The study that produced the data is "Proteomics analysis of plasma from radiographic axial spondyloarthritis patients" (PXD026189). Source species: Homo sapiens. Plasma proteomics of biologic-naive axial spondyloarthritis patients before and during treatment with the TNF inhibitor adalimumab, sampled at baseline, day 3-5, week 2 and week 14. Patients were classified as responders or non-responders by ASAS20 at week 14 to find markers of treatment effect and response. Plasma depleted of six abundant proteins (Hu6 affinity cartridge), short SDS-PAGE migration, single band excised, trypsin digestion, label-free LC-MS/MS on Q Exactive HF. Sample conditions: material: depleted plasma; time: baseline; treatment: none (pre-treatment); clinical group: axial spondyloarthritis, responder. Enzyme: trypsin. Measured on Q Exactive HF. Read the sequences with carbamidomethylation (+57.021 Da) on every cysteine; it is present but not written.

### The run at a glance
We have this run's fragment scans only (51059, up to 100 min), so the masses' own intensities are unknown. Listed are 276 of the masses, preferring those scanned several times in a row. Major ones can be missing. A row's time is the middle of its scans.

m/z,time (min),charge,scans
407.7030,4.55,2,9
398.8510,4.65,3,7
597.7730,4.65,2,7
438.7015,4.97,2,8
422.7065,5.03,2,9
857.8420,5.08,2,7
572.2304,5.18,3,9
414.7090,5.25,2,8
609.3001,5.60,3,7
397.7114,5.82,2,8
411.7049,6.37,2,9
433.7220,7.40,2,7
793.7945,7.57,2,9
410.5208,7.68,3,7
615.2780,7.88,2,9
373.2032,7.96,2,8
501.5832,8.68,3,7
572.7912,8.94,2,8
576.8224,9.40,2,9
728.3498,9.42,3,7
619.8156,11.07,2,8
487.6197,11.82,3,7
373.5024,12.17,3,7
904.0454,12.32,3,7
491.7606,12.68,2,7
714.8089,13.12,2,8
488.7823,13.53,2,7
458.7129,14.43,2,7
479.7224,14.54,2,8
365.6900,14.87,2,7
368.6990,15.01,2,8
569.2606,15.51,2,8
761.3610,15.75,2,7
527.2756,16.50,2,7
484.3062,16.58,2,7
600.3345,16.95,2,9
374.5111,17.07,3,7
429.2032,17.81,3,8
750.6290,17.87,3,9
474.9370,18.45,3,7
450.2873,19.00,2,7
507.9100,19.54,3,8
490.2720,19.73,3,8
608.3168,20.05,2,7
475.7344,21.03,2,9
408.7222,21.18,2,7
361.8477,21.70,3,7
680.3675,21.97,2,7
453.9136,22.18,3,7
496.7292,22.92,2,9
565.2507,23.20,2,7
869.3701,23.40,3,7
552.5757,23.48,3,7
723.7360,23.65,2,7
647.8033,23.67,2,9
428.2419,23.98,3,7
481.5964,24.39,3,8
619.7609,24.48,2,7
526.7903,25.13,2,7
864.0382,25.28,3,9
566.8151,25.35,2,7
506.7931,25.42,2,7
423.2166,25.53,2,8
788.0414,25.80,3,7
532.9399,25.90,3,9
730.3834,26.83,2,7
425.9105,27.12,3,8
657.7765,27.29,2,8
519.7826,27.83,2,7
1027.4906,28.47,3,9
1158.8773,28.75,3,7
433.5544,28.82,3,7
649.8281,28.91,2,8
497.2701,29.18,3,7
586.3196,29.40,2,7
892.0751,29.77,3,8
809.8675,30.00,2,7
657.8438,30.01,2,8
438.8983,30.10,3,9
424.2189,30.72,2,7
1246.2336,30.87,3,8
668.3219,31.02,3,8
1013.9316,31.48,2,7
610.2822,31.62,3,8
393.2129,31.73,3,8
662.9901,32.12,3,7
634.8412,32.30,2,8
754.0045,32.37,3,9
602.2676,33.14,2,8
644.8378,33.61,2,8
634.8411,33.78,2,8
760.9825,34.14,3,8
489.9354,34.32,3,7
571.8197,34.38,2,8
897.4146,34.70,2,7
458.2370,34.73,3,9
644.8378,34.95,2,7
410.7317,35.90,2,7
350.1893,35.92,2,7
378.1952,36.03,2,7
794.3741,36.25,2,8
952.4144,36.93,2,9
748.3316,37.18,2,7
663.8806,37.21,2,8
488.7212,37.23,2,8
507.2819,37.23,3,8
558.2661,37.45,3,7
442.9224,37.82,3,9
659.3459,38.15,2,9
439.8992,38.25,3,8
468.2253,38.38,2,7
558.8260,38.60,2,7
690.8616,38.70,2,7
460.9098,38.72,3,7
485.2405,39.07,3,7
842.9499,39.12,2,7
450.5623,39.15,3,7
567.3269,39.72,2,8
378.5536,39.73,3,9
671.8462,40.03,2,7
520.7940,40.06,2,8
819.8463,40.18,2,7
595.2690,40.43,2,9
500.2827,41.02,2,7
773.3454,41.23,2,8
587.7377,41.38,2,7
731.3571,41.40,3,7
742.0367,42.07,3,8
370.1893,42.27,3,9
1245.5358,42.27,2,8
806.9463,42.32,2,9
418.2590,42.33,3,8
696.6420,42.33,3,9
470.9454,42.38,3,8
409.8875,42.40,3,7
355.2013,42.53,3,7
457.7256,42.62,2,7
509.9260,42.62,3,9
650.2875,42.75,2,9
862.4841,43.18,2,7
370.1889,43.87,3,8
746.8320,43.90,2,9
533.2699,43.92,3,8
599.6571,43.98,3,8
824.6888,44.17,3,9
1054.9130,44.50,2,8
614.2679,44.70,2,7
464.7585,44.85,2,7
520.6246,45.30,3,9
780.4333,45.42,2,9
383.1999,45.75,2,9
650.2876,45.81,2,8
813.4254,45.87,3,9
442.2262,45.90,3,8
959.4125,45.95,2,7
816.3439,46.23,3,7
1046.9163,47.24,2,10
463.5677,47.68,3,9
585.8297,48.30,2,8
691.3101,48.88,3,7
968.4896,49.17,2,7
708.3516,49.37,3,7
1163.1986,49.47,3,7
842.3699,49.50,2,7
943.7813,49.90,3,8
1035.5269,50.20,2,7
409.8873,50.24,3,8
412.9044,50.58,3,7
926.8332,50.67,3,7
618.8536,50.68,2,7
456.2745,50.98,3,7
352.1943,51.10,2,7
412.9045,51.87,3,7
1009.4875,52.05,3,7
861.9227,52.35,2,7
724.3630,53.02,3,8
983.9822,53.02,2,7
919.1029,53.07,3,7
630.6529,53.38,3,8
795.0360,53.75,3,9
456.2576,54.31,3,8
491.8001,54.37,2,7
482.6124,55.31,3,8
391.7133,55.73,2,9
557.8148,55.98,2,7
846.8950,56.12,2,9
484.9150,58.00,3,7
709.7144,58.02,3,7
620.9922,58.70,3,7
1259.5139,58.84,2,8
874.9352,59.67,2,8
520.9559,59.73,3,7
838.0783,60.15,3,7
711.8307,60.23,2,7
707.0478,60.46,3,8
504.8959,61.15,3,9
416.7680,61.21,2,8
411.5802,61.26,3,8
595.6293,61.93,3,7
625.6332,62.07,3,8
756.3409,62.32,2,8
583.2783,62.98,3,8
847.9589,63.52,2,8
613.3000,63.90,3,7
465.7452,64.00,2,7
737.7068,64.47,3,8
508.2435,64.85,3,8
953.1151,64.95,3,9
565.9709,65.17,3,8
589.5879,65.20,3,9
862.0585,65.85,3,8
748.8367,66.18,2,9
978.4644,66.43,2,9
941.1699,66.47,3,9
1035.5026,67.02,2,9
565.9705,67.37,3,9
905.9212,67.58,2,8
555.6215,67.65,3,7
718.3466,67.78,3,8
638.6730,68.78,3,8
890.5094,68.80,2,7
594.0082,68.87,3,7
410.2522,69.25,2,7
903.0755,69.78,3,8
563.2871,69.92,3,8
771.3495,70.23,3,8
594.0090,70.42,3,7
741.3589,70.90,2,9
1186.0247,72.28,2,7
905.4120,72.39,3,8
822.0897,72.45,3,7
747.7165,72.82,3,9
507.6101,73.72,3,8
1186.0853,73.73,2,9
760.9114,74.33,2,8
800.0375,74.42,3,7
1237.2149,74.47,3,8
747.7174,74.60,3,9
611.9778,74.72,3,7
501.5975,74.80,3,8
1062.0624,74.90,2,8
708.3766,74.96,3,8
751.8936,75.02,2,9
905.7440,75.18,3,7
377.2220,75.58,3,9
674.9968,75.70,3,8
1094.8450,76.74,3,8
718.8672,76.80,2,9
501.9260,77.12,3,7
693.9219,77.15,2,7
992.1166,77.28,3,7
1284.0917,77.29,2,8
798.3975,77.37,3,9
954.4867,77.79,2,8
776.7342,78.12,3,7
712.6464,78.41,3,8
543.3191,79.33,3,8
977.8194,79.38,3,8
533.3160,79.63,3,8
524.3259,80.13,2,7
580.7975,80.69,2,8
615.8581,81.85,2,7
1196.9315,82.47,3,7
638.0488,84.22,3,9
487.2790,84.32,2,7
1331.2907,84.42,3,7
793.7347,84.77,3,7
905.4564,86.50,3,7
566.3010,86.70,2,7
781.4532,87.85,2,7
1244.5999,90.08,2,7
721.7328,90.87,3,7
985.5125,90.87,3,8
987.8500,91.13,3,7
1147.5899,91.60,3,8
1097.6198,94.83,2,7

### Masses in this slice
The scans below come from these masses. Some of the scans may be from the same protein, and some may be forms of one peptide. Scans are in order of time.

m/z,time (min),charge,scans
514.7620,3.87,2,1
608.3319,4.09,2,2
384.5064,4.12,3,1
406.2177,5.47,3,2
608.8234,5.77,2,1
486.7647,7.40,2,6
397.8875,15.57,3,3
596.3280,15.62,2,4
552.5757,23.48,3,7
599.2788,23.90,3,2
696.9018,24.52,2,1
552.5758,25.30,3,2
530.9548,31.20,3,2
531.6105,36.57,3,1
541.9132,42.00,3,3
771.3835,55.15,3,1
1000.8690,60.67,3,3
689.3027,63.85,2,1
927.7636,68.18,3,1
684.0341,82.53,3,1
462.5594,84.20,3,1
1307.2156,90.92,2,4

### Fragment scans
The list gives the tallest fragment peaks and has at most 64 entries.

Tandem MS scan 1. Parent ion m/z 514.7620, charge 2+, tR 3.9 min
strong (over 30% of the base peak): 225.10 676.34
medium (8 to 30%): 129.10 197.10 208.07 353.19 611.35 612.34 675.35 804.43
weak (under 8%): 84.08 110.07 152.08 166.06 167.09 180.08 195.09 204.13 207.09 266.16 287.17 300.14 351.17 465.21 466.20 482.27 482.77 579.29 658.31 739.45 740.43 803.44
Proposed sequence: SHKPLN[+0.9840]M[+15.9949]GK (prob. 0.95)
From: Complement C4-A (C4A, P0C0L4) (or a close relative)
Fragment ions:
| m/z | ion |
|---|---|
| 84.08 | Imm-K-NH3 |
| 110.07 | Imm-H |
| 129.10 | y1-H2O+ |
| 197.10 | a2+ |
| 204.13 | y2+ |
| 207.09 | b2-H2O+ |
| 225.10 | b2+ |
| 266.16 | HK internal |
| 287.17 | y3-CH4SO+ |
| 351.17 | y3+ |
| 353.19 | b3+ |
| 466.20 | y4+ |
| 482.77 | parent-CH4SO++ |
| 612.34 | y6-CH4SO+ |
| 676.34 | y6+ |
| 740.43 | y7-CH4SO+ |
| 804.43 | y7+ |

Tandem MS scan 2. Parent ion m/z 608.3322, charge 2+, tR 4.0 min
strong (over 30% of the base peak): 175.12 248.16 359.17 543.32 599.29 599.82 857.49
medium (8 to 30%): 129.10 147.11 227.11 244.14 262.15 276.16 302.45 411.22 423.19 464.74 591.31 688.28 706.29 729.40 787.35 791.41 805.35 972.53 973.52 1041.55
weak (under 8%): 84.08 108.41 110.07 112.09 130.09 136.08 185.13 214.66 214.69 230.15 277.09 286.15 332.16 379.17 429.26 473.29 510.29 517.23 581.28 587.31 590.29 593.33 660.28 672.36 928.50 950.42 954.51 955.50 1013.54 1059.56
Proposed sequence: SRDKGQAGLQR (prob. 0.99)
From: Complement C4-A (C4A, P0C0L4) (or a close relative)
Fragment ions:
| m/z | ion |
|---|---|
| 84.08 | Imm-K-NH3 |
| 112.09 | Imm-R-NH3 |
| 175.12 | y1+ |
| 227.11 | b2-NH3+ |
| 244.14 | b2+ |
| 286.15 | y2-NH3+ |
| 359.17 | b3+ |
| 429.26 | y8++ |
| 473.29 | y4+ |
| 599.82 | parent-NH3++ |
| 729.40 | y7+ |
| 857.49 | y8+ |
| 954.51 | y9-H2O+ |
| 955.50 | y9-NH3+ |
| 972.53 | y9+ |
| 1041.55 | b10+ |

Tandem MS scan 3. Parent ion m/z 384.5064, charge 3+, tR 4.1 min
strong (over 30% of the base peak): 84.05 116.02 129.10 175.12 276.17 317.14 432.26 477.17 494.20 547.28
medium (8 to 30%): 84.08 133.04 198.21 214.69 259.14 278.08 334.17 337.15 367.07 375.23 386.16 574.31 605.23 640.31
Proposed sequence: RCCQDGVTR (prob. 0.99)
From: Complement C4-A (C4A, P0C0L4) (or a close relative)
Fragment ions:
| m/z | ion |
|---|---|
| 84.05 | Imm-Q-NH3 |
| 133.04 | Imm-C(cam) |
| 175.12 | y1+ |
| 259.14 | y2-NH3+ |
| 276.17 | y2+ |
| 317.14 | b2+ |
| 375.23 | y3+ |
| 432.26 | y4+ |
| 477.17 | b3+ |
| 547.28 | y5+ |
| 605.23 | b4+ |

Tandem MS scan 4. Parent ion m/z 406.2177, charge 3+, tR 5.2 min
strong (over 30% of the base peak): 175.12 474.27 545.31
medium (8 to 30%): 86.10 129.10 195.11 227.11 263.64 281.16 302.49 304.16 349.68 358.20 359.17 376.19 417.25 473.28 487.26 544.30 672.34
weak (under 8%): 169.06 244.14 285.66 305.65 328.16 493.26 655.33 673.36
Relative to scan 2, the neutral mass is about 0.98 Da heavier. Recurring here: scan 2's b2+, b3+ and y1+. Shifted by that mass: that scan's y4+ to 474.27.
Proposed sequence: SRDKGQAGLQ[+0.9840]R (prob. 0.99)
From: Complement C4-A (C4A, P0C0L4) (or a close relative)
Fragment ions:
| m/z | ion |
|---|---|
| 86.10 | Imm-L/I |
| 175.12 | y1+ |
| 227.11 | b2-NH3+ |
| 244.14 | b2+ |
| 263.64 | b5-H2O++ |
| 304.16 | y2+ |
| 328.16 | b6-NH3++ |
| 359.17 | b3+ |
| 417.25 | y3+ |
| 474.27 | y4+ |
| 487.26 | b4+ |
| 545.31 | y5+ |
| 672.34 | b6+ |
| 673.36 | y6+ |

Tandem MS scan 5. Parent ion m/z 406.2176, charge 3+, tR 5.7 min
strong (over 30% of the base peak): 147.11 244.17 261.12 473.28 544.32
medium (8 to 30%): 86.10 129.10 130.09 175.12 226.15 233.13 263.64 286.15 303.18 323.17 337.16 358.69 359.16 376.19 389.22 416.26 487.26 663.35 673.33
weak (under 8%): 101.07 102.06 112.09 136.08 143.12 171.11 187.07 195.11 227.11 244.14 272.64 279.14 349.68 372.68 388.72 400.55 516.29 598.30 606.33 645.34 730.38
The same precursor as scan 4 and at about the same time. A modification may sit on another residue here, which would move the fragments between the two sites. The peaks in common include scan 4's b2+, b3+, b4+ and y1+.
Proposed sequence: SRDKGQ[+0.9840]AGLQR (prob. 0.98)
From: Complement C4-A (C4A, P0C0L4) (or a close relative)
Fragment ions:
| m/z | ion |
|---|---|
| 86.10 | Imm-L/I |
| 101.07 | Imm-Q |
| 112.09 | Imm-R-NH3 |
| 175.12 | y1+ |
| 227.11 | b2-NH3+ |
| 244.14 | b2+ |
| 263.64 | b5-H2O++ |
| 272.64 | b5++ |
| 286.15 | y2-NH3+ |
| 303.18 | y2+ |
| 337.16 | b6++ |
| 359.16 | b3+ |
| 372.68 | b7++ |
| 400.55 | parent-NH3+++ |
| 416.26 | y3+ |
| 473.28 | y4+ |
| 487.26 | b4+ |
| 544.32 | y5+ |
| 673.33 | b6+ |
| 730.38 | y7+ |

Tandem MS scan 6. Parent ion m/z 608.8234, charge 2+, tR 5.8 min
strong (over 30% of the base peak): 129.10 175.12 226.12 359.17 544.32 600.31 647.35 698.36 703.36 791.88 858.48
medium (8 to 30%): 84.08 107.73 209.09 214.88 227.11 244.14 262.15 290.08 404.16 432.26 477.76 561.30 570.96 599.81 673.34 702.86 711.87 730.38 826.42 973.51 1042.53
Same neutral mass as scan 5, at another charge and at about the same time. The peaks in common include scan 5's b3+, y1+, y5+ and y7+.
Proposed sequence: SRDKGQ[+0.9840]AGLQR (prob. 0.95)
From: Complement C4-A (C4A, P0C0L4) (or a close relative)
Fragment ions:
| m/z | ion |
|---|---|
| 84.08 | Imm-K-NH3 |
| 175.12 | y1+ |
| 227.11 | b2-NH3+ |
| 359.17 | b3+ |
| 544.32 | y5+ |
| 599.81 | parent-H2O++ |
| 600.31 | parent-NH3++ |
| 730.38 | y7+ |
| 858.48 | y8+ |
| 973.51 | y9+ |
| 1042.53 | b10+ |

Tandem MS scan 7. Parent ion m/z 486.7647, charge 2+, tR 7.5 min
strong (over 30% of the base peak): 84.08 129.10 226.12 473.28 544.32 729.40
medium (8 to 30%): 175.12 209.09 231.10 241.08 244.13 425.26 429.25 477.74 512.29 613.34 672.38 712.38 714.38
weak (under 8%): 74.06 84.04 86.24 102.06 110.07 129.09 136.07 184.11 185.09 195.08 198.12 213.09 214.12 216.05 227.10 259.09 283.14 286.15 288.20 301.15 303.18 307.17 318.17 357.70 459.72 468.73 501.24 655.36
Compared with scan 2, this peptide measures about 243.13 Da lighter. Recurring here: that scan's y1+, y4+, y7+ and y8++.
Proposed sequence: DKGQAGLQR (prob. 0.99)
From: Complement C4-A (C4A, P0C0L4) (or a close relative)
Fragment ions:
| m/z | ion |
|---|---|
| 84.04 | Imm-Q-NH3 |
| 84.08 | Imm-K-NH3 |
| 175.12 | y1+ |
| 226.12 | b2-H2O+ |
| 227.10 | b2-NH3+ |
| 244.13 | b2+ |
| 283.14 | b3-H2O+ |
| 286.15 | y2-NH3+ |
| 301.15 | b3+ |
| 303.18 | y2+ |
| 429.25 | y8++ |
| 473.28 | y4+ |
| 544.32 | y5+ |
| 655.36 | y6-NH3+ |
| 672.38 | y6+ |
| 712.38 | y7-NH3+ |
| 729.40 | y7+ |

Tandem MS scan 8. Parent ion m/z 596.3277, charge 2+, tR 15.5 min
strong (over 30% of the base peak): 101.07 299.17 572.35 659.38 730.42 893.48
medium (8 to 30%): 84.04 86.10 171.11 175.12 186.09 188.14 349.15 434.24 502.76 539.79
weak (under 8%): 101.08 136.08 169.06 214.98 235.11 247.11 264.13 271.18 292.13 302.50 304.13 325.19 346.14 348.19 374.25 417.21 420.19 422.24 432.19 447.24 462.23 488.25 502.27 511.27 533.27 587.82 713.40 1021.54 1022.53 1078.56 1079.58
Proposed sequence: LGQYASPTAKR (prob. 0.99)
From: Complement C4-A (C4A, P0C0L4) (or a close relative)
Fragment ions:
| m/z | ion |
|---|---|
| 84.04 | Imm-Q-NH3 |
| 86.10 | Imm-L/I |
| 101.07 | Imm-Q |
| 136.08 | Imm-Y |
| 171.11 | b2+ |
| 175.12 | y1+ |
| 186.09 | GQ internal |
| 235.11 | YA internal |
| 264.13 | QY-CO internal |
| 271.18 | a3+ |
| 292.13 | QY internal |
| 299.17 | b3+ |
| 349.15 | GQY internal |
| 374.25 | y3+ |
| 420.19 | GQYA internal |
| 434.24 | a4+ |
| 447.24 | y8++ |
| 462.23 | b4+ |
| 502.27 | y9-H2O++ |
| 502.76 | y9-NH3++ |
| 511.27 | y9++ |
| 533.27 | b5+ |
| 539.79 | y10++ |
| 572.35 | y5+ |
| 587.82 | parent-NH3++ |
| 659.38 | y6+ |
| 730.42 | y7+ |
| 893.48 | y8+ |
| 1021.54 | y9+ |
| 1078.56 | y10+ |

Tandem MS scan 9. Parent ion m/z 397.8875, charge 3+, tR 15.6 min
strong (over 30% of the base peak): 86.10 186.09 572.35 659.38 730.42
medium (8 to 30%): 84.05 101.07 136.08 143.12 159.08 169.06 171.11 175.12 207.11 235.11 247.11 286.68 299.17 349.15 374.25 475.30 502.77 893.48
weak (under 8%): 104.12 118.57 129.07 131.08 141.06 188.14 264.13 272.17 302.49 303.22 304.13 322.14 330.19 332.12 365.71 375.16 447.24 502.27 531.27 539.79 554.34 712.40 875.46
The same neutral mass as scan 8, in a different charge state and at about the same time. Shared peaks include scan 8's y1+, y3+, y5+, y6+, y7+, y8+, y8++ and y10++.
Proposed sequence: LGQYASPTAKR (prob. 0.99)
From: Complement C4-A (C4A, P0C0L4) (or a close relative)
Fragment ions:
| m/z | ion |
|---|---|
| 84.05 | Imm-Q-NH3 |
| 86.10 | Imm-L/I |
| 101.07 | Imm-Q |
| 131.08 | AS-CO internal |
| 136.08 | Imm-Y |
| 141.06 | AS-H2O internal |
| 143.12 | a2+ |
| 159.08 | AS internal |
| 171.11 | b2+ |
| 175.12 | y1+ |
| 186.09 | GQ internal |
| 207.11 | YA-CO internal |
| 235.11 | YA internal |
| 286.68 | y5++ |
| 299.17 | b3+ |
| 303.22 | y2+ |
| 304.13 | YAS-H2O internal |
| 322.14 | YAS internal |
| 330.19 | y6++ |
| 349.15 | GQY internal |
| 365.71 | y7++ |
| 374.25 | y3+ |
| 447.24 | y8++ |
| 475.30 | y4+ |
| 502.27 | y9-H2O++ |
| 502.77 | y9-NH3++ |
| 531.27 | y10-NH3++ |
| 539.79 | y10++ |
| 554.34 | y5-H2O+ |
| 572.35 | y5+ |
| 659.38 | y6+ |
| 712.40 | y7-H2O+ |
| 730.42 | y7+ |
| 875.46 | y8-H2O+ |
| 893.48 | y8+ |

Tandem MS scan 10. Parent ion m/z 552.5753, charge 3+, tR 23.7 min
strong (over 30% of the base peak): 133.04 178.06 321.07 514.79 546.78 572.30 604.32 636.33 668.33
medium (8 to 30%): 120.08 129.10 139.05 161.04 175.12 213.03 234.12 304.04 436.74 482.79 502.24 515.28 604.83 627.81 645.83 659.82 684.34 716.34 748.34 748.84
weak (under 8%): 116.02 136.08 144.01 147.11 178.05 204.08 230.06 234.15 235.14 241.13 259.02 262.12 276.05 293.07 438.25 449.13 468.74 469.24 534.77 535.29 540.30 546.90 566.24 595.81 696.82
Proposed sequence: CCQDGVTRLPM[+15.9949]M[+15.9949]R (prob. 0.99)
From: Complement C4-A (C4A, P0C0L4) (or a close relative)
Fragment ions:
| m/z | ion |
|---|---|
| 133.04 | a1+ |
| 175.12 | y1+ |
| 293.07 | a2+ |
| 321.07 | b2+ |
| 436.74 | y7-CH4SO++ |
| 449.13 | b3+ |
| 468.74 | y7++ |
| 469.24 | y7++ isotope |
| 502.24 | y4-CH4SO+ |
| 514.79 | y9-CH4SO++ |
| 546.78 | y9++ |
| 546.90 | parent-NH3+++ |
| 566.24 | y4+ |
| 636.33 | y11-CH4SO++ |
| 659.82 | y11-NH3++ |
| 668.33 | y11++ |
| 716.34 | y12-CH4SO++ |
| 748.34 | y12++ |
| 748.84 | y12++ isotope |

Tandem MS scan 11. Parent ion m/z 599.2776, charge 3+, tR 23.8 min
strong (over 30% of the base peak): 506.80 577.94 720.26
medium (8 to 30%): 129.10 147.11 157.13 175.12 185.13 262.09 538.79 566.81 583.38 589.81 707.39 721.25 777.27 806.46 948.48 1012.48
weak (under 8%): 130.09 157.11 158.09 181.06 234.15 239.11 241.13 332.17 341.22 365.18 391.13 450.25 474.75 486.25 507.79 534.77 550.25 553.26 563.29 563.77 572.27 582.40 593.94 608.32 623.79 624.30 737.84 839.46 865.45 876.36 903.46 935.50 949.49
Proposed sequence: RCCQDGVTRLPMM[+15.9949]R (prob. 0.80) / RCCQDGVTRLPM[+15.9949]MR (prob. 0.15)
The doubt is over which residue is modified.
From: Complement C4-A (C4A, P0C0L4) (or a close relative)
Fragment ions (first sequence):
| m/z | ion |
|---|---|
| 157.11 | y1-H2O+ |
| 158.09 | y1-NH3+ |
| 175.12 | y1+ |
| 332.17 | y5++ |
| 486.25 | y4-CH4SO+ |
| 538.79 | y9++ |
| 550.25 | y4+ |
| 577.94 | parent-CH4SO+++ |
| 623.79 | b10++ |
| 624.30 | b10++ isotope |
| 720.26 | b5+ |
| 737.84 | b12++ |
| 777.27 | b6+ |
| 876.36 | b7+ |
| 903.46 | y7-NH3+ |

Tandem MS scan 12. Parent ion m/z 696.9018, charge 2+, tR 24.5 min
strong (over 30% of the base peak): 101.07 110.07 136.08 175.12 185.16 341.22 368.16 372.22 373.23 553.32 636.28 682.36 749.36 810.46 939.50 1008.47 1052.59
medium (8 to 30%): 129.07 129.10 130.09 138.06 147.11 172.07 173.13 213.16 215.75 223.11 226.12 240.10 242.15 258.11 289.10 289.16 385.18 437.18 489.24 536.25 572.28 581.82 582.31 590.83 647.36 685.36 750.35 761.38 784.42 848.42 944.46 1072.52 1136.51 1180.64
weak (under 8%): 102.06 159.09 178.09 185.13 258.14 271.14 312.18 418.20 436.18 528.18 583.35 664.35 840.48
Proposed sequence: VLQIEKEGAIHR (prob. 0.99)
From: Complement C4-A (C4A, P0C0L4) (or a close relative)
Fragment ions:
| m/z | ion |
|---|---|
| 101.07 | Imm-Q |
| 102.06 | Imm-E |
| 110.07 | Imm-H |
| 175.12 | y1+ |
| 185.16 | a2+ |
| 213.16 | b2+ |
| 242.15 | GAI internal |
| 312.18 | y2+ |
| 341.22 | b3+ |
| 553.32 | y5+ |
| 581.82 | y10-H2O++ |
| 582.31 | y10-NH3++ |
| 583.35 | b5+ |
| 590.83 | y10++ |
| 647.36 | y11++ |
| 664.35 | y6-H2O+ |
| 682.36 | y6+ |
| 810.46 | y7+ |
| 840.48 | b7+ |
| 939.50 | y8+ |
| 1052.59 | y9+ |
| 1180.64 | y10+ |
Likely also present: EQQCVIM[+15.9949]AENR (2+), giving b2+ 258.11, y2+ 289.16, y3+ 418.20, y4+ 489.24, y5+ 636.28, y6+ 749.36, y7+ 848.42, y8+ 1008.47

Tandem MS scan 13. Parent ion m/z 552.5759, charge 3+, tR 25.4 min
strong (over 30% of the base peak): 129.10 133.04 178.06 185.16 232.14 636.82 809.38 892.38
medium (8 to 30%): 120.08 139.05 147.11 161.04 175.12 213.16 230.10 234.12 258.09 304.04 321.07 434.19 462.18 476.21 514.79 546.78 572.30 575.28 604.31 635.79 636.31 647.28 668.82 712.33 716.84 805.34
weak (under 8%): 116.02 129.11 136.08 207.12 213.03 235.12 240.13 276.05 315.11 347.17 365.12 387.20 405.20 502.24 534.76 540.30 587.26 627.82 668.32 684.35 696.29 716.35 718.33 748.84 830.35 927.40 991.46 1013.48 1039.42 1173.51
Proposed sequence: CCQDGVTRLPM[+15.9949]M[+15.9949]R (prob. 0.35)
From: Complement C4-A (C4A, P0C0L4) (or a close relative), if the peptide is right
Fragment ions:
| m/z | ion |
|---|---|
| 129.11 | Imm-R |
| 133.04 | a1+ |
| 175.12 | y1+ |
| 321.07 | b2+ |
| 502.24 | y4-CH4SO+ |
| 514.79 | y9-CH4SO++ |
| 546.78 | y9++ |
| 604.31 | y10++ |
| 668.32 | y11++ |

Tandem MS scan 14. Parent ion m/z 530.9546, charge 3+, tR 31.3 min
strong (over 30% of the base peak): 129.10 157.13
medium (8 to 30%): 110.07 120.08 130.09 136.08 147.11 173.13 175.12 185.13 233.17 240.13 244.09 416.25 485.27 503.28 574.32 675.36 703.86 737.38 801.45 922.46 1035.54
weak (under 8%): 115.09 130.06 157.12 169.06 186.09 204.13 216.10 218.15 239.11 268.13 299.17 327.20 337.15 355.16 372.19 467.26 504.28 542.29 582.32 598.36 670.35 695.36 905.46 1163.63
Proposed sequence: AINEKLGQYASPTAK (prob. 0.99)
From: Complement C4-A (C4A, P0C0L4) (or a close relative)
Fragment ions:
| m/z | ion |
|---|---|
| 129.10 | y1-H2O+ |
| 130.09 | y1-NH3+ |
| 136.08 | Imm-Y |
| 147.11 | y1+ |
| 157.13 | a2+ |
| 185.13 | b2+ |
| 186.09 | GQ internal |
| 216.10 | NE-CO internal |
| 218.15 | y2+ |
| 244.09 | NE internal |
| 299.17 | b3+ |
| 372.19 | NEK internal |
| 416.25 | y4+ |
| 485.27 | y5-H2O+ |
| 503.28 | y5+ |
| 574.32 | y6+ |
| 582.32 | y11++ |
| 695.36 | y13-NH3++ |
| 703.86 | y13++ |
| 737.38 | y7+ |
| 922.46 | y9+ |
| 1035.54 | y10+ |
| 1163.63 | y11+ |

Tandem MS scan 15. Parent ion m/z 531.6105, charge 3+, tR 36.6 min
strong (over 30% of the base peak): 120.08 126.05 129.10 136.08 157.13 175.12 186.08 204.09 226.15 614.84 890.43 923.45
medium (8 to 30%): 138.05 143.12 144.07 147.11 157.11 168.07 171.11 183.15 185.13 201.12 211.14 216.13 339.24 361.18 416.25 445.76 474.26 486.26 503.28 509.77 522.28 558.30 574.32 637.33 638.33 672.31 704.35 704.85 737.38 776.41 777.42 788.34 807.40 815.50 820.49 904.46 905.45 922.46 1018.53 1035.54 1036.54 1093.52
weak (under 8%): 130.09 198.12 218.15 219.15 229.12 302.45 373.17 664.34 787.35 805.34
Relative to scan 14, the neutral mass is about 1.97 Da heavier. Recurring here: scan 14's b2+, y1+, y2+, y4+, y5+, y6+ and y7+. Shifted by that mass, divided by the ion's charge: scan 14's y13++ to 704.85.
Proposed sequence: AIN[+0.9840]EKLGQ[+0.9840]YASPTAK (prob. 0.70) / AIN[+0.9840]EKLGQYASPTAK at M+1 (prob. 0.20)
The extra dalton could be deamidation or an isotope peak.
From: Complement C4-A (C4A, P0C0L4) (or a close relative)
Fragment ions (first sequence):
| m/z | ion |
|---|---|
| 129.10 | y1-H2O+ |
| 130.09 | y1-NH3+ |
| 136.08 | Imm-Y |
| 147.11 | y1+ |
| 157.13 | a2+ |
| 185.13 | b2+ |
| 201.12 | y2-NH3+ |
| 218.15 | y2+ |
| 373.17 | N[+0.9840]EK internal |
| 416.25 | y4+ |
| 486.26 | y5-NH3+ |
| 503.28 | y5+ |
| 574.32 | y6+ |
| 638.33 | y12-H2O++ |
| 704.85 | y13++ |
| 737.38 | y7+ |
| 923.45 | y9+ |
| 1018.53 | y10-H2O+ |
| 1036.54 | y10+ |

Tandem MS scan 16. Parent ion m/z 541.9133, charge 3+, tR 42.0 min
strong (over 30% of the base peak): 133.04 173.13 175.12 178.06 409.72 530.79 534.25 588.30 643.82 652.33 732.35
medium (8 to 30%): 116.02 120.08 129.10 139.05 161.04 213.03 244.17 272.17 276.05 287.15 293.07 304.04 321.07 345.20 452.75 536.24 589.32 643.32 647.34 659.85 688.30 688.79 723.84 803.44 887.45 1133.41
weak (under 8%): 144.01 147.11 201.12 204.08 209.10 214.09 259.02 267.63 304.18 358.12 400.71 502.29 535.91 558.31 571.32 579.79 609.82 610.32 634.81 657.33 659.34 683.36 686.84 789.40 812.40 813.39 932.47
Relative to scan 10, this peptide measures about 31.99 Da lighter. Recurring here: that scan's b2+ and y1+. Shifted by that mass, divided by the ion's charge: that scan's y4+ to 534.25, y7++ to 452.75, y9++ to 530.79, y11++ to 652.33, y12++ to 732.35.
Proposed sequence: CCQDGVTRLPMMR (prob. 0.99)
From: Complement C4-A (C4A, P0C0L4) (or a close relative)
Fragment ions:
| m/z | ion |
|---|---|
| 133.04 | a1+ |
| 173.13 | VT-CO internal |
| 175.12 | y1+ |
| 201.12 | VT internal |
| 267.63 | y4++ |
| 293.07 | a2+ |
| 321.07 | b2+ |
| 452.75 | y7++ |
| 530.79 | y9++ |
| 534.25 | y4+ |
| 535.91 | parent-H2O+++ |
| 536.24 | parent-NH3+++ |
| 579.79 | y10-NH3++ |
| 588.30 | y10++ |
| 643.32 | y11-H2O++ |
| 643.82 | y11-NH3++ |
| 647.34 | y5+ |
| 652.33 | y11++ |
| 723.84 | y12-NH3++ |
| 732.35 | y12++ |
| 803.44 | y6+ |

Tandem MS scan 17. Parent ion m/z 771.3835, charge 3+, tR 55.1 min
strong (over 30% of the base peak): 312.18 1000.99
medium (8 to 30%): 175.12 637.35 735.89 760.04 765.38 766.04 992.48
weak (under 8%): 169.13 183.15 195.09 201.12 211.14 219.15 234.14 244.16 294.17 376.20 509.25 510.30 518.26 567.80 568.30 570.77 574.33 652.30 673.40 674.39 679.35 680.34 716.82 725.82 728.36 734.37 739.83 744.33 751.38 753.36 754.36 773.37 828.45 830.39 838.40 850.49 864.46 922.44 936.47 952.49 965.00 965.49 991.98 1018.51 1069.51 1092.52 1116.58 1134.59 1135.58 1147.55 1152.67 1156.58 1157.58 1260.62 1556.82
Proposed sequence: EGAIHREELVYELNPLDHR plus a sodium ion in place of a proton (+21.982 Da), site not determined (prob. 0.40)
From: Complement C4-A (C4A, P0C0L4) (or a close relative), if the peptide is right
Fragment ions:
| m/z | ion |
|---|---|
| 175.12 | y1+ |
| 183.15 | PL-CO internal |
| 211.14 | PL internal |
| 294.17 | y2-H2O+ |
| 312.18 | y2+ |
| 376.20 | y6++ |
| 509.25 | b9-H2O++ |
| 518.26 | b9++ |
| 567.80 | b10++ |
| 637.35 | y5+ |
| 734.37 | y6-NH3+ |
| 751.38 | y6+ |
| 765.38 | parent-H2O+++ |
| 838.40 | b14++ |
| 864.46 | y7+ |
| 922.44 | b8+ |
| 991.98 | b17-H2O++ |
| 992.48 | b17-NH3++ |
| 1000.99 | b17++ |
| 1018.51 | b9-NH3+ |
| 1069.51 | b18++ |
| 1116.58 | b10-H2O+ |
| 1134.59 | b10+ |

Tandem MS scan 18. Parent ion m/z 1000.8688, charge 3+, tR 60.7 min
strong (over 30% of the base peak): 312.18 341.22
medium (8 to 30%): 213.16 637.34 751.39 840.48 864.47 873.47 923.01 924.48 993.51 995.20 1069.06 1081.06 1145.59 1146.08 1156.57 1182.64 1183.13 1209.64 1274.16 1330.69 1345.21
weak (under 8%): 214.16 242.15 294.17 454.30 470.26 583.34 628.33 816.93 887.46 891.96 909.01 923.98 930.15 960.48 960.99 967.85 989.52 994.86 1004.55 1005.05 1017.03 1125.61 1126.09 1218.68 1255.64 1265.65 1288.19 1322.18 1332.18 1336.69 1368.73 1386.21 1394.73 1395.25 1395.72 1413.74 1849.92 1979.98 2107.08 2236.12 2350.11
Compared with scan 12, this peptide measures about 1607.80 Da heavier. Shared peaks include scan 12's b2+, b3+, b5+, b7+ and y2+. Shifted by that mass, divided by the ion's charge: that scan's y10++ to 1394.73 (y23++ here).
Proposed sequence: VLQIEKEGAIHREELVYELNPLDHR (prob. 0.99)
From: Complement C4-A (C4A, P0C0L4) (or a close relative)
Fragment ions:
| m/z | ion |
|---|---|
| 213.16 | b2+ |
| 214.16 | LQ-CO internal |
| 242.15 | LQ internal |
| 294.17 | y2-H2O+ |
| 312.18 | y2+ |
| 341.22 | b3+ |
| 454.30 | b4+ |
| 583.34 | b5+ |
| 628.33 | y10++ |
| 637.34 | y5+ |
| 751.39 | y6+ |
| 816.93 | b14++ |
| 840.48 | b7+ |
| 864.47 | y7+ |
| 873.47 | b15++ |
| 887.46 | y22+++ |
| 891.96 | y14++ |
| 923.01 | b16++ |
| 930.15 | y23+++ |
| 960.48 | y15++ |
| 960.99 | y15++ isotope |
| 967.85 | y24+++ |
| 993.51 | y8+ |
| 994.86 | parent-H2O+++ |
| 995.20 | parent-NH3+++ |
| 1004.55 | b17++ |
| 1005.05 | b17++ isotope |
| 1017.03 | y16++ |
| 1069.06 | b18++ |
| 1081.06 | y18++ |
| 1125.61 | b19++ |
| 1145.59 | y19++ |
| 1146.08 | y19++ isotope |
| 1156.57 | y9+ |
| 1182.64 | b20++ |
| 1209.64 | y20++ |
| 1218.68 | b11+ |
| 1255.64 | y10+ |
| 1265.65 | y21-NH3++ |
| 1274.16 | y21++ |
| 1322.18 | y22-NH3++ |
| 1330.69 | y22++ |
| 1336.69 | b23-NH3++ |
| 1345.21 | b23++ |
| 1368.73 | y11+ |
| 1386.21 | y23-NH3++ |
| 1394.73 | y23++ |
| 1413.74 | b24++ |

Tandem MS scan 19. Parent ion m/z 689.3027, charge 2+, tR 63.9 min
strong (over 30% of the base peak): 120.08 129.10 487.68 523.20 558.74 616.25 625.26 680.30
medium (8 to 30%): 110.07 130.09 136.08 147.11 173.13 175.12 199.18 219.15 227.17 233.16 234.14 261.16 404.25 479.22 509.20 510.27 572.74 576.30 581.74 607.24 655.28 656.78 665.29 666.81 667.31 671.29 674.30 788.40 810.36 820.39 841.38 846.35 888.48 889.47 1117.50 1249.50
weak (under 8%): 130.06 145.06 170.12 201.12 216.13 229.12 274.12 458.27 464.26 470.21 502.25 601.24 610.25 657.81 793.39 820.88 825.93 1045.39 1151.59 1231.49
Proposed sequence: GSFEFPVGDAVSK + a calcium ion in place of two protons (+37.947 Da) (site open) (prob. 0.90)
From: Complement C4-A (C4A, P0C0L4) (or a close relative)
Fragment ions:
| m/z | ion |
|---|---|
| 120.08 | Imm-F |
| 129.10 | y1-H2O+ |
| 130.09 | y1-NH3+ |
| 145.06 | b2+ |
| 147.11 | y1+ |
| 216.13 | y2-H2O+ |
| 234.14 | y2+ |
| 274.12 | b3-H2O+ |
| 404.25 | y4+ |
| 470.21 | y9-H2O++ |
| 479.22 | y9++ |
| 665.29 | b6+ |
| 680.30 | parent-H2O++ |
| 810.36 | y8+ |
| 1045.39 | b10+ |
| 1231.49 | b12+ |

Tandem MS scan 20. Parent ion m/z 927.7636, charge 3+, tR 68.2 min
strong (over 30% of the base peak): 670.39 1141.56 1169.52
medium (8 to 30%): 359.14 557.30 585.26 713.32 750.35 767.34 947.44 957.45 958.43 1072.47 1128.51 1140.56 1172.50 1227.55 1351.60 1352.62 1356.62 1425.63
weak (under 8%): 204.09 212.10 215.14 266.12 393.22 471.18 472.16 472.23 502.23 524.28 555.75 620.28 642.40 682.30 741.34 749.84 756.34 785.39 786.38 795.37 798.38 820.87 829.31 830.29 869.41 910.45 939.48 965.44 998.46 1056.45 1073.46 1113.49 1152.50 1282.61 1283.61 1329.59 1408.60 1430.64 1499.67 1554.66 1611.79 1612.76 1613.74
Proposed sequence: GRTLEIPGN[+0.9840]SDPNM[+15.9949]IPDGDFNSYVR (prob. 0.80) / GRTLEIPGN[+0.9840]SDP[+15.9949]NMIPDGDFNSYVR (prob. 0.05)
The doubt is over which residue is modified.
From: Complement C4-A (C4A, P0C0L4) (or a close relative)
Fragment ions (first sequence):
| m/z | ion |
|---|---|
| 212.10 | PN internal |
| 215.14 | TL internal |
| 359.14 | PNM[+15.9949] internal |
| 524.28 | y4+ |
| 557.30 | b5+ |
| 585.26 | y10++ |
| 642.40 | a6+ |
| 670.39 | b6+ |
| 741.34 | b14-H2O++ |
| 750.35 | b14++ |
| 785.39 | y6+ |
| 798.38 | b15-NH3++ |
| 820.87 | y14++ |
| 939.48 | b9+ |
| 957.45 | y8+ |
| 1056.45 | y19++ |
| 1072.47 | y9+ |
| 1141.56 | b11+ |
| 1152.50 | y10-NH3+ |
| 1169.52 | y10+ |
| 1282.61 | y11+ |
| 1283.61 | y11+ isotope |
| 1499.67 | b14+ |
| 1612.76 | b15+ |

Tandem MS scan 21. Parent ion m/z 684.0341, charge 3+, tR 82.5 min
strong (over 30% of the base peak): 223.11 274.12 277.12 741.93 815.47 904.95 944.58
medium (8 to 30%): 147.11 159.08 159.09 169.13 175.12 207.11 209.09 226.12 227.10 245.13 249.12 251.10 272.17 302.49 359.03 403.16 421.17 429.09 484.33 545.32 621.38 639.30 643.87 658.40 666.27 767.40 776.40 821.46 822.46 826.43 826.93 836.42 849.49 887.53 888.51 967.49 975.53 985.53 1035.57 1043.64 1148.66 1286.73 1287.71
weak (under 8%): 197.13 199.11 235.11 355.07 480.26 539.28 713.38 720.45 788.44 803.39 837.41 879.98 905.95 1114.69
Proposed sequence: GSFEFPVGDAVSKVLQIEK (prob. 0.99)
From: Complement C4-A (C4A, P0C0L4) (or a close relative)
Fragment ions:
| m/z | ion |
|---|---|
| 147.11 | y1+ |
| 274.12 | b3-H2O+ |
| 403.16 | b4-H2O+ |
| 421.17 | b4+ |
| 539.28 | PVGDAV internal |
| 643.87 | y12++ |
| 741.93 | y14++ |
| 767.40 | b15++ |
| 815.47 | y15++ |
| 879.98 | y16++ |
| 944.58 | y8+ |
| 1043.64 | y9+ |
| 1114.69 | y10+ |
| 1286.73 | y12+ |

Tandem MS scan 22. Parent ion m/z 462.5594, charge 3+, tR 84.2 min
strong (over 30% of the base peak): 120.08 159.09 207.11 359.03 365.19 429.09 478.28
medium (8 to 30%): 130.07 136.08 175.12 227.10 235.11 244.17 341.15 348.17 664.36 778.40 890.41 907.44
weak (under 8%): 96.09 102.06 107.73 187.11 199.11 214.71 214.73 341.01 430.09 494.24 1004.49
Proposed sequence: SFFPENWLW[+3.9949]R (prob. 0.90)
From: Complement C4-A (C4A, P0C0L4) (or a close relative)
Fragment ions:
| m/z | ion |
|---|---|
| 102.06 | Imm-E |
| 120.08 | Imm-F |
| 159.09 | Imm-W |
| 175.12 | y1+ |
| 199.11 | PE-CO internal |
| 207.11 | a2+ |
| 227.10 | PE internal |
| 235.11 | b2+ |
| 341.15 | PEN internal |
| 348.17 | y2-NH3+ |
| 365.19 | y2+ |
| 478.28 | y3+ |
| 494.24 | y7-NH3++ |
| 664.36 | y4+ |
| 778.40 | y5+ |
| 890.41 | y6-NH3+ |
| 907.44 | y6+ |
| 1004.49 | y7+ |

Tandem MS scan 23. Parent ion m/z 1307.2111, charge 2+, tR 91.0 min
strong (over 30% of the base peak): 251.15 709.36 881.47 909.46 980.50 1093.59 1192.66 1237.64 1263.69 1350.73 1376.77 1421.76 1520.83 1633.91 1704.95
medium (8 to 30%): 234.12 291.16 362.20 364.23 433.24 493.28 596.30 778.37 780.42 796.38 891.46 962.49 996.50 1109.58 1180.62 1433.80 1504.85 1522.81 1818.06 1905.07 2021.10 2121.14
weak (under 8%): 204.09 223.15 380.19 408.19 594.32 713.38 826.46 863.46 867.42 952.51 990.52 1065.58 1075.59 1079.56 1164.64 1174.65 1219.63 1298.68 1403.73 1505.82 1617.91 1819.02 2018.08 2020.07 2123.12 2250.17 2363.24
Proposed sequence: LHLETDSLALVALGALDTALYAAGSK (prob. 0.99)
From: Complement C4-A (C4A, P0C0L4) (or a close relative)
Fragment ions:
| m/z | ion |
|---|---|
| 223.15 | a2+ |
| 251.15 | b2+ |
| 291.16 | y3+ |
| 362.20 | y4+ |
| 364.23 | b3+ |
| 380.19 | HLE internal |
| 433.24 | y5+ |
| 493.28 | b4+ |
| 594.32 | b5+ |
| 596.30 | y6+ |
| 778.37 | b7-H2O+ |
| 780.42 | y8+ |
| 796.38 | b7+ |
| 863.46 | y9-H2O+ |
| 881.47 | y9+ |
| 891.46 | b8-H2O+ |
| 909.46 | b8+ |
| 952.51 | a9+ |
| 962.49 | b9-H2O+ |
| 980.50 | b9+ |
| 996.50 | y10+ |
| 1065.58 | a10+ |
| 1093.59 | b10+ |
| 1109.58 | y11+ |
| 1174.65 | b11-H2O+ |
| 1180.62 | y12+ |
| 1192.66 | b11+ |
| 1219.63 | y13-H2O+ |
| 1237.64 | y13+ |
| 1263.69 | b12+ |
| 1298.68 | parent-NH3++ |
| 1350.73 | y14+ |
| 1376.77 | b13+ |
| 1421.76 | y15+ |
| 1433.80 | b14+ |
| 1504.85 | b15+ |
| 1520.83 | y16+ |
| 1617.91 | b16+ |
| 1633.91 | y17+ |
| 1704.95 | y18+ |
| 2020.07 | y21+ |
| 2121.14 | y22+ |
| 2250.17 | y23+ |
| 2363.24 | y24+ |

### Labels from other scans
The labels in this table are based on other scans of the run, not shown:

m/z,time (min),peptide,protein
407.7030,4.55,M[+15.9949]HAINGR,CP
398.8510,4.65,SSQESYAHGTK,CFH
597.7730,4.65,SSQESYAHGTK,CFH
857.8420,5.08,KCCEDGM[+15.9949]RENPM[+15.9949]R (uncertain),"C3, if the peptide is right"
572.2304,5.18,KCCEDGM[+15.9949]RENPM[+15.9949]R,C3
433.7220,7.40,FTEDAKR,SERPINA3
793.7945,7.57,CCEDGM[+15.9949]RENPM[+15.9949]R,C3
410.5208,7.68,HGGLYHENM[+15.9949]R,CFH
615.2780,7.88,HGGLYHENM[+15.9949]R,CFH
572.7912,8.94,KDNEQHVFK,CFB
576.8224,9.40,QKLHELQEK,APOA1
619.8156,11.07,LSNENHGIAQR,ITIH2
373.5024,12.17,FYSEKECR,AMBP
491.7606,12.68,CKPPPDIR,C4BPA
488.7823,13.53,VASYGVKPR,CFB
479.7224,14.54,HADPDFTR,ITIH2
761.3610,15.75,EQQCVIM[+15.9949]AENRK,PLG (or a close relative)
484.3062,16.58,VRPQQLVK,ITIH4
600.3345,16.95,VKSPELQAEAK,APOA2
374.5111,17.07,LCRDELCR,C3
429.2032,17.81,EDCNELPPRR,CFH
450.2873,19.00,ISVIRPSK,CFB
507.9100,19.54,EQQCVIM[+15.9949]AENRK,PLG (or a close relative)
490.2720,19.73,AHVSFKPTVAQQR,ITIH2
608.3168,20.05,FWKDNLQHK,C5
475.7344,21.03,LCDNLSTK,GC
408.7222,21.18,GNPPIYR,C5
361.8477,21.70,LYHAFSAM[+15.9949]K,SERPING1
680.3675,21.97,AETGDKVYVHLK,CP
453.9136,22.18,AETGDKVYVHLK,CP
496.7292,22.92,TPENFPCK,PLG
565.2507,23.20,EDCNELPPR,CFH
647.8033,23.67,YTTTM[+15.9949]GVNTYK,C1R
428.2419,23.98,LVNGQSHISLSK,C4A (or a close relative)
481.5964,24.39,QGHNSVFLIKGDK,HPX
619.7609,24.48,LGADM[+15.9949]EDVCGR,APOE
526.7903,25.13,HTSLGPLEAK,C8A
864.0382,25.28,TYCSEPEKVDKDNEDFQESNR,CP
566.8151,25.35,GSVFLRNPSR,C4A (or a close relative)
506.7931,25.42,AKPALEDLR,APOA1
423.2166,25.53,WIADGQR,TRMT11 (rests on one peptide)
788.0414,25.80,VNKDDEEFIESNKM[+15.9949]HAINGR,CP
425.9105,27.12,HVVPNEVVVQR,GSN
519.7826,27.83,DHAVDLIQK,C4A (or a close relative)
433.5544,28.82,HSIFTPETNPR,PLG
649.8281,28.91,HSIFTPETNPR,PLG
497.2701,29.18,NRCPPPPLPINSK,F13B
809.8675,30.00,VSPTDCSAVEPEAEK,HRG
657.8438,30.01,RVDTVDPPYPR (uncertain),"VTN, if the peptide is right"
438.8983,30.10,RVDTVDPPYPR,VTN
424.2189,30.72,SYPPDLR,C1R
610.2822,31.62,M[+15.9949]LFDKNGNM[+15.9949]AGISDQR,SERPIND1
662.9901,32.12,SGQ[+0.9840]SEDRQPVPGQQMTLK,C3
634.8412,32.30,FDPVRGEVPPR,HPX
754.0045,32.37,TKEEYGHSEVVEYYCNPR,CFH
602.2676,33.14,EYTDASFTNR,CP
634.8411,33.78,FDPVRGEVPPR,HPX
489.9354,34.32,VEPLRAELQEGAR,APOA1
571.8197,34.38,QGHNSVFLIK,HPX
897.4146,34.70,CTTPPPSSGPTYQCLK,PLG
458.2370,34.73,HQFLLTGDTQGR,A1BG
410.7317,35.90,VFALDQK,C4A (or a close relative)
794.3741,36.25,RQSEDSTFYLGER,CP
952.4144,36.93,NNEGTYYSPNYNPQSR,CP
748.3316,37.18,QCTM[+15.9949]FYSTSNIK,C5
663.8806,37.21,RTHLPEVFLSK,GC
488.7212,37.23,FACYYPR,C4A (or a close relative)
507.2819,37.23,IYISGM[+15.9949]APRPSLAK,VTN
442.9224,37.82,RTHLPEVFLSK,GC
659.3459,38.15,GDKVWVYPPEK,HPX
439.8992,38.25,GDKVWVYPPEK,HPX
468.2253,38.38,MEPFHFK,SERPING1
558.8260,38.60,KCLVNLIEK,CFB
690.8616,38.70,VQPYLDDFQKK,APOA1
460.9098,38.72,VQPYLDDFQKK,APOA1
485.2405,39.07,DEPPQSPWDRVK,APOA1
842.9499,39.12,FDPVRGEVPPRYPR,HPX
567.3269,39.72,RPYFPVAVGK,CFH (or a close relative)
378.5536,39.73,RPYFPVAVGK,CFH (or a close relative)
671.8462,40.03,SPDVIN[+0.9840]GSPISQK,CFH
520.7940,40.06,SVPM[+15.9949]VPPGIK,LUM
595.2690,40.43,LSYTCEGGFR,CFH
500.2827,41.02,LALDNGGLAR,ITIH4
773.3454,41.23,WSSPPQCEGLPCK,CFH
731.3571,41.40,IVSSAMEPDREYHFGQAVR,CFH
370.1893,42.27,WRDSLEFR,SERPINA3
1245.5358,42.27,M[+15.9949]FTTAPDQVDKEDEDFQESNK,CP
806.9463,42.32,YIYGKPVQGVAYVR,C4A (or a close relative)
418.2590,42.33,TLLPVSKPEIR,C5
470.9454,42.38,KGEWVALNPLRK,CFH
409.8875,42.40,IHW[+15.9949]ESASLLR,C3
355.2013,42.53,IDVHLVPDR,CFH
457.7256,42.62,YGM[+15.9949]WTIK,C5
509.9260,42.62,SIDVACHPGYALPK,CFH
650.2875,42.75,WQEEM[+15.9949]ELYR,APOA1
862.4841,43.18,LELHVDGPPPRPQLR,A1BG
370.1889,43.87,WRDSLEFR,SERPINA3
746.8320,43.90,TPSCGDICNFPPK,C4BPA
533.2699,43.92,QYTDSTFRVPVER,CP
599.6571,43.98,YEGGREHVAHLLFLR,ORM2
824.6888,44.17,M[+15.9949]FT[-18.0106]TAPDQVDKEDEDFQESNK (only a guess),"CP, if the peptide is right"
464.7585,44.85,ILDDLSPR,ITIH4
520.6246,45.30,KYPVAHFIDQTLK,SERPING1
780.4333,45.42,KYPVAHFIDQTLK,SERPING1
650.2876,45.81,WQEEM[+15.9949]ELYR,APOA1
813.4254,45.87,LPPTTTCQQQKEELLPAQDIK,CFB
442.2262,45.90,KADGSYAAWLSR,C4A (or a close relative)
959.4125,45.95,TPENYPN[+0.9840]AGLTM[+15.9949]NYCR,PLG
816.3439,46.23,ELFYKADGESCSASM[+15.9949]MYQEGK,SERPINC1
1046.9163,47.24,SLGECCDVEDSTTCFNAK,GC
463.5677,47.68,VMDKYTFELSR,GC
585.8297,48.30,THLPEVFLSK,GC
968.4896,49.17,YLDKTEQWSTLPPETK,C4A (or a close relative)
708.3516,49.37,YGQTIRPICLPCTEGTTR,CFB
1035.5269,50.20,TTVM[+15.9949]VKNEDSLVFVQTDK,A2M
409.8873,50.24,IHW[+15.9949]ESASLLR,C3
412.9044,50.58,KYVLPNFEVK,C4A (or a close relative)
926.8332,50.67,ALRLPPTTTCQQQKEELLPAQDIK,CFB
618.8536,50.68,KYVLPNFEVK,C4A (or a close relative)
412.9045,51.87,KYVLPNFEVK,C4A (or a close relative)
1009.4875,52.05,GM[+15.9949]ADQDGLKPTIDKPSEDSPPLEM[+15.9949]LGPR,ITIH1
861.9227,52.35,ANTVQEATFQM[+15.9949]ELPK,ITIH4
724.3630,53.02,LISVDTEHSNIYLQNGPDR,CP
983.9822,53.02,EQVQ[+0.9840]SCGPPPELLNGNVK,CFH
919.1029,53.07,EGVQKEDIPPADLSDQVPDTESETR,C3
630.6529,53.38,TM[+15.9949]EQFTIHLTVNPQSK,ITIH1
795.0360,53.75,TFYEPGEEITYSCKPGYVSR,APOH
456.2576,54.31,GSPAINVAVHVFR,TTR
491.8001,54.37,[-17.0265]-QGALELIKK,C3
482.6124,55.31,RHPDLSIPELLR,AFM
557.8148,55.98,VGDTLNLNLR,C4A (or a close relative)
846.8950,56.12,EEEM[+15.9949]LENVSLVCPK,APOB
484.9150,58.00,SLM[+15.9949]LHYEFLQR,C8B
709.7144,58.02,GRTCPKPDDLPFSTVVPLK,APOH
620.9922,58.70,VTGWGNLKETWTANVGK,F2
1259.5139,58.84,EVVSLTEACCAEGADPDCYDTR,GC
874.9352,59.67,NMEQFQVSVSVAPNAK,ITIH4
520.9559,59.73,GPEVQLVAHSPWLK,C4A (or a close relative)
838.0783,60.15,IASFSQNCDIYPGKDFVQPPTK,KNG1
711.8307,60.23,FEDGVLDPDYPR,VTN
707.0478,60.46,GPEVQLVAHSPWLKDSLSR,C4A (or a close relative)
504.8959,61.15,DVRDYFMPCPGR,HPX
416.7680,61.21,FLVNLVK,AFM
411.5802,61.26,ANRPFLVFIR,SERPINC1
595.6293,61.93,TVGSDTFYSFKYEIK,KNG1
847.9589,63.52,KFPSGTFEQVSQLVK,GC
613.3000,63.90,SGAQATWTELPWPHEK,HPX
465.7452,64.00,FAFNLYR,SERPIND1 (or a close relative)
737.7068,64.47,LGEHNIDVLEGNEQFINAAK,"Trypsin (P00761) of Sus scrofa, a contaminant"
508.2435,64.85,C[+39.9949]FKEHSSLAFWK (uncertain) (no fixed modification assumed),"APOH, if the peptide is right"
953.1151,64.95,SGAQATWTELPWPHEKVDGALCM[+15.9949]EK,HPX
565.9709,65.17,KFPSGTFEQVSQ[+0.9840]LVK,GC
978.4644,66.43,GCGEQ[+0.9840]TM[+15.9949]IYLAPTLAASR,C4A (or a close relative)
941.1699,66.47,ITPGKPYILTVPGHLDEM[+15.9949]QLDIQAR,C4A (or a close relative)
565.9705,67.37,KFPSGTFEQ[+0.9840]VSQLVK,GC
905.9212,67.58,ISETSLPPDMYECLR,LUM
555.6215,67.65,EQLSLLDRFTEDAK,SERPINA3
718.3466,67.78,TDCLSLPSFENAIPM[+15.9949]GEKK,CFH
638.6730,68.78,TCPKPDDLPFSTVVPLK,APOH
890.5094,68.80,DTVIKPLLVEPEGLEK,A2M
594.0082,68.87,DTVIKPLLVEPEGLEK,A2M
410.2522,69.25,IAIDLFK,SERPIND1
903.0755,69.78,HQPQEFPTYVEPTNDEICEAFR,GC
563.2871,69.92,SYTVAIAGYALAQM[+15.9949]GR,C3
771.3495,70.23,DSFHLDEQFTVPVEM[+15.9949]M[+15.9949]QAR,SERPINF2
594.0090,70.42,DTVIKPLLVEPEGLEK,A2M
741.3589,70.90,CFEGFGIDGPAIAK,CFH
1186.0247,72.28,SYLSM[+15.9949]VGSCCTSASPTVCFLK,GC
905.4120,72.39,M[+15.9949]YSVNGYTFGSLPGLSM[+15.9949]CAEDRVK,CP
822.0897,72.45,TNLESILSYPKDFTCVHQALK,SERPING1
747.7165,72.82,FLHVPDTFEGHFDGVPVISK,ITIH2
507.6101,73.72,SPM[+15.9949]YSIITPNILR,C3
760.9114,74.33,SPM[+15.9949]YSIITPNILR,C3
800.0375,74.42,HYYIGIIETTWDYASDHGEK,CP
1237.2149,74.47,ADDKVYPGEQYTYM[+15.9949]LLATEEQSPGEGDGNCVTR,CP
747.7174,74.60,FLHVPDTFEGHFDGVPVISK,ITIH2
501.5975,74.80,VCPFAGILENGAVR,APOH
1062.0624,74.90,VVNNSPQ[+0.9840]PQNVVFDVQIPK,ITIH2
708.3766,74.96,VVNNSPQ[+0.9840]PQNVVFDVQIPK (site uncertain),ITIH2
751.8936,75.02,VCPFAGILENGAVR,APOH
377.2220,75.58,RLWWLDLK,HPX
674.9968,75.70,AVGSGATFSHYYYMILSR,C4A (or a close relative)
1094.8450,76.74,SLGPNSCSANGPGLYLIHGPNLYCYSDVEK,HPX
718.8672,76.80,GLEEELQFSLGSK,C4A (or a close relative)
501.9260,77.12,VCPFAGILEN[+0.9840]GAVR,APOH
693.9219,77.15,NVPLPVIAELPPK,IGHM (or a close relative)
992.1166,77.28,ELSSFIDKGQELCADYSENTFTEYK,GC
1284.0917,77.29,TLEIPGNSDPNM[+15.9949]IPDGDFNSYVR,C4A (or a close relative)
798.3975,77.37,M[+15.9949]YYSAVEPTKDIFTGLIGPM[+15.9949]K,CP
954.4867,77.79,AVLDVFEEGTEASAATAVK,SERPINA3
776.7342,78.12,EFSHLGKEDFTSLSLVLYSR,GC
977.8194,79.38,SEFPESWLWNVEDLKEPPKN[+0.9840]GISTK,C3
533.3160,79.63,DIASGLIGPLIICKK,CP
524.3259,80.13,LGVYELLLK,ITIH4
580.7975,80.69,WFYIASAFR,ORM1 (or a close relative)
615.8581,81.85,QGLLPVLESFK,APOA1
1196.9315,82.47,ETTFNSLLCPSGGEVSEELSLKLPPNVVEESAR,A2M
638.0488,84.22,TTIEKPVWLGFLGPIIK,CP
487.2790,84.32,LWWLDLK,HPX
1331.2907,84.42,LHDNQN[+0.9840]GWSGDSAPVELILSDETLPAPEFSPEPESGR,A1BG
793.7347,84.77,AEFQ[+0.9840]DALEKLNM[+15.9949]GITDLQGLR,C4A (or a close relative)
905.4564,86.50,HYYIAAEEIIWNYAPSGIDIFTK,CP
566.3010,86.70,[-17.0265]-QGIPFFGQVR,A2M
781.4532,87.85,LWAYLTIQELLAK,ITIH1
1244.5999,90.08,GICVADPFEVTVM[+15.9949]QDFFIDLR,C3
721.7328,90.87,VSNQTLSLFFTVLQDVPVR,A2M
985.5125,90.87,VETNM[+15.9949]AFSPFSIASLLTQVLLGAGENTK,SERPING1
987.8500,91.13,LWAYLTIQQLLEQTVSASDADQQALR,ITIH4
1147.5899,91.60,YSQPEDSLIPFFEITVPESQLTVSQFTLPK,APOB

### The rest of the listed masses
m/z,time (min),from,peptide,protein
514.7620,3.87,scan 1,SHKPLN[+0.9840]M[+15.9949]GK,C4A (or a close relative)
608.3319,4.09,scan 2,SRDKGQAGLQR,C4A (or a close relative)
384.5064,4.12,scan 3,RCCQDGVTR,C4A (or a close relative)
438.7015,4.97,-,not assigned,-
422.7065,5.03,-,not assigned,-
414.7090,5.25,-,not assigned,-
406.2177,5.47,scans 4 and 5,SRDKGQAGLQ[+0.9840]R,C4A (or a close relative)
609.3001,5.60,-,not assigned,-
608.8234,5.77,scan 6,SRDKGQ[+0.9840]AGLQR,C4A (or a close relative)
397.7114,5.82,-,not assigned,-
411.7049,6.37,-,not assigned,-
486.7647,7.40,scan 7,DKGQAGLQR,C4A (or a close relative)
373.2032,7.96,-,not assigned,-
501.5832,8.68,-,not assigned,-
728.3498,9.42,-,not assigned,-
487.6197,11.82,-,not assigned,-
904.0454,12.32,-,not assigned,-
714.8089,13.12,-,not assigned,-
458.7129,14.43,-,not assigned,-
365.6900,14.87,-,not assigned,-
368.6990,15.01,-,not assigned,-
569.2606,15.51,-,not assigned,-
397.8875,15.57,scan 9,LGQYASPTAKR,C4A (or a close relative)
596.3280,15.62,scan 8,LGQYASPTAKR,C4A (or a close relative)
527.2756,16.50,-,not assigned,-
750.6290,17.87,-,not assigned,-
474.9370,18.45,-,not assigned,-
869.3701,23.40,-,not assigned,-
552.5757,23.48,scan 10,CCQDGVTRLPM[+15.9949]M[+15.9949]R,C4A (or a close relative)
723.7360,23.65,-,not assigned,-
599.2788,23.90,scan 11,RCCQDGVTRLPMM[+15.9949]R (site uncertain),C4A (or a close relative)
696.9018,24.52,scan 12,VLQIEKEGAIHR,C4A (or a close relative)
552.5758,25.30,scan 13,CCQDGVTRLPM[+15.9949]M[+15.9949]R (only a guess),"C4A (or a close relative), if the peptide is right"
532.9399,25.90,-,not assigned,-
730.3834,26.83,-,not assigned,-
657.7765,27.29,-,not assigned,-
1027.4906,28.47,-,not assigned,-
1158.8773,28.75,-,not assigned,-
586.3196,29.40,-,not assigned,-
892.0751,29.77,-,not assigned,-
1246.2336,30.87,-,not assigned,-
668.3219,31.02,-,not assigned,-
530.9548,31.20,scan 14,AINEKLGQYASPTAK,C4A (or a close relative)
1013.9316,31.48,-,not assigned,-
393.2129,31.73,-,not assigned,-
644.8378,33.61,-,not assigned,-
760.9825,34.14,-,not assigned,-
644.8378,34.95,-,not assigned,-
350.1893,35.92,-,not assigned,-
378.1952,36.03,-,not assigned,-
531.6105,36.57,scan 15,AIN[+0.9840]EKLGQ[+0.9840]YASPTAK (uncertain),C4A (or a close relative)
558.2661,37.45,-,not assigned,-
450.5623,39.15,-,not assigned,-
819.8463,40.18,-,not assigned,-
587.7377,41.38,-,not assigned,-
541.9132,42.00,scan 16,CCQDGVTRLPMMR,C4A (or a close relative)
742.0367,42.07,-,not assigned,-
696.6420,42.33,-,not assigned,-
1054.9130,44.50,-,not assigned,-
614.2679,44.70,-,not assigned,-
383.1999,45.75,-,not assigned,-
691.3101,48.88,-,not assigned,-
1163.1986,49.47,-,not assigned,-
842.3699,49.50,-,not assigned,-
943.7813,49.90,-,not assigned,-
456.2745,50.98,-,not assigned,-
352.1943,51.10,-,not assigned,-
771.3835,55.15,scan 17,"EGAIHREELVYELNPLDHR and a sodium ion in place of a proton (+21.982 Da), position not fixed by the fragments (only a guess)","C4A (or a close relative), if the peptide is right"
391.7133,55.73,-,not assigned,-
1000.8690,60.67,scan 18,VLQIEKEGAIHREELVYELNPLDHR,C4A (or a close relative)
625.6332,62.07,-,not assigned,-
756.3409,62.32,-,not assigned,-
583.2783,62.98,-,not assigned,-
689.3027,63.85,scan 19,"GSFEFPVGDAVSK plus a calcium ion in place of two protons (+37.947 Da), site not determined",C4A (or a close relative)
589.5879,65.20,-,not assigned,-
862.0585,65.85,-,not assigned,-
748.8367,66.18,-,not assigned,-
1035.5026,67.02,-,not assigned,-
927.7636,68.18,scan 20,GRTLEIPGN[+0.9840]SDPNM[+15.9949]IPDGDFNSYVR (site uncertain),C4A (or a close relative)
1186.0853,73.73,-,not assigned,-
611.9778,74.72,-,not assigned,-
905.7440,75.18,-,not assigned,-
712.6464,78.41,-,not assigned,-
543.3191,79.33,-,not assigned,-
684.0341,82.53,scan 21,GSFEFPVGDAVSKVLQIEK,C4A (or a close relative)
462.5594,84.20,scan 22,SFFPENWLW[+3.9949]R,C4A (or a close relative)
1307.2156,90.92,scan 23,LHLETDSLALVALGALDTALYAAGSK,C4A (or a close relative)
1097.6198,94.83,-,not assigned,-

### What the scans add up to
- Scans 1, 2, 3, 4, 5, 6, 7, 8, 9, 10, 11, 12, 14, 15, 16, 18, 19, 20, 21, 22 and 23: 15 peptides of Complement C4-A (C4A, P0C0L4). These scans cover residues 589-623, 686-714, 746-756, 776-785 and 917-979 of its 1744 residues. Each could also come from a close relative. Scans 13 and 17 may belong here too.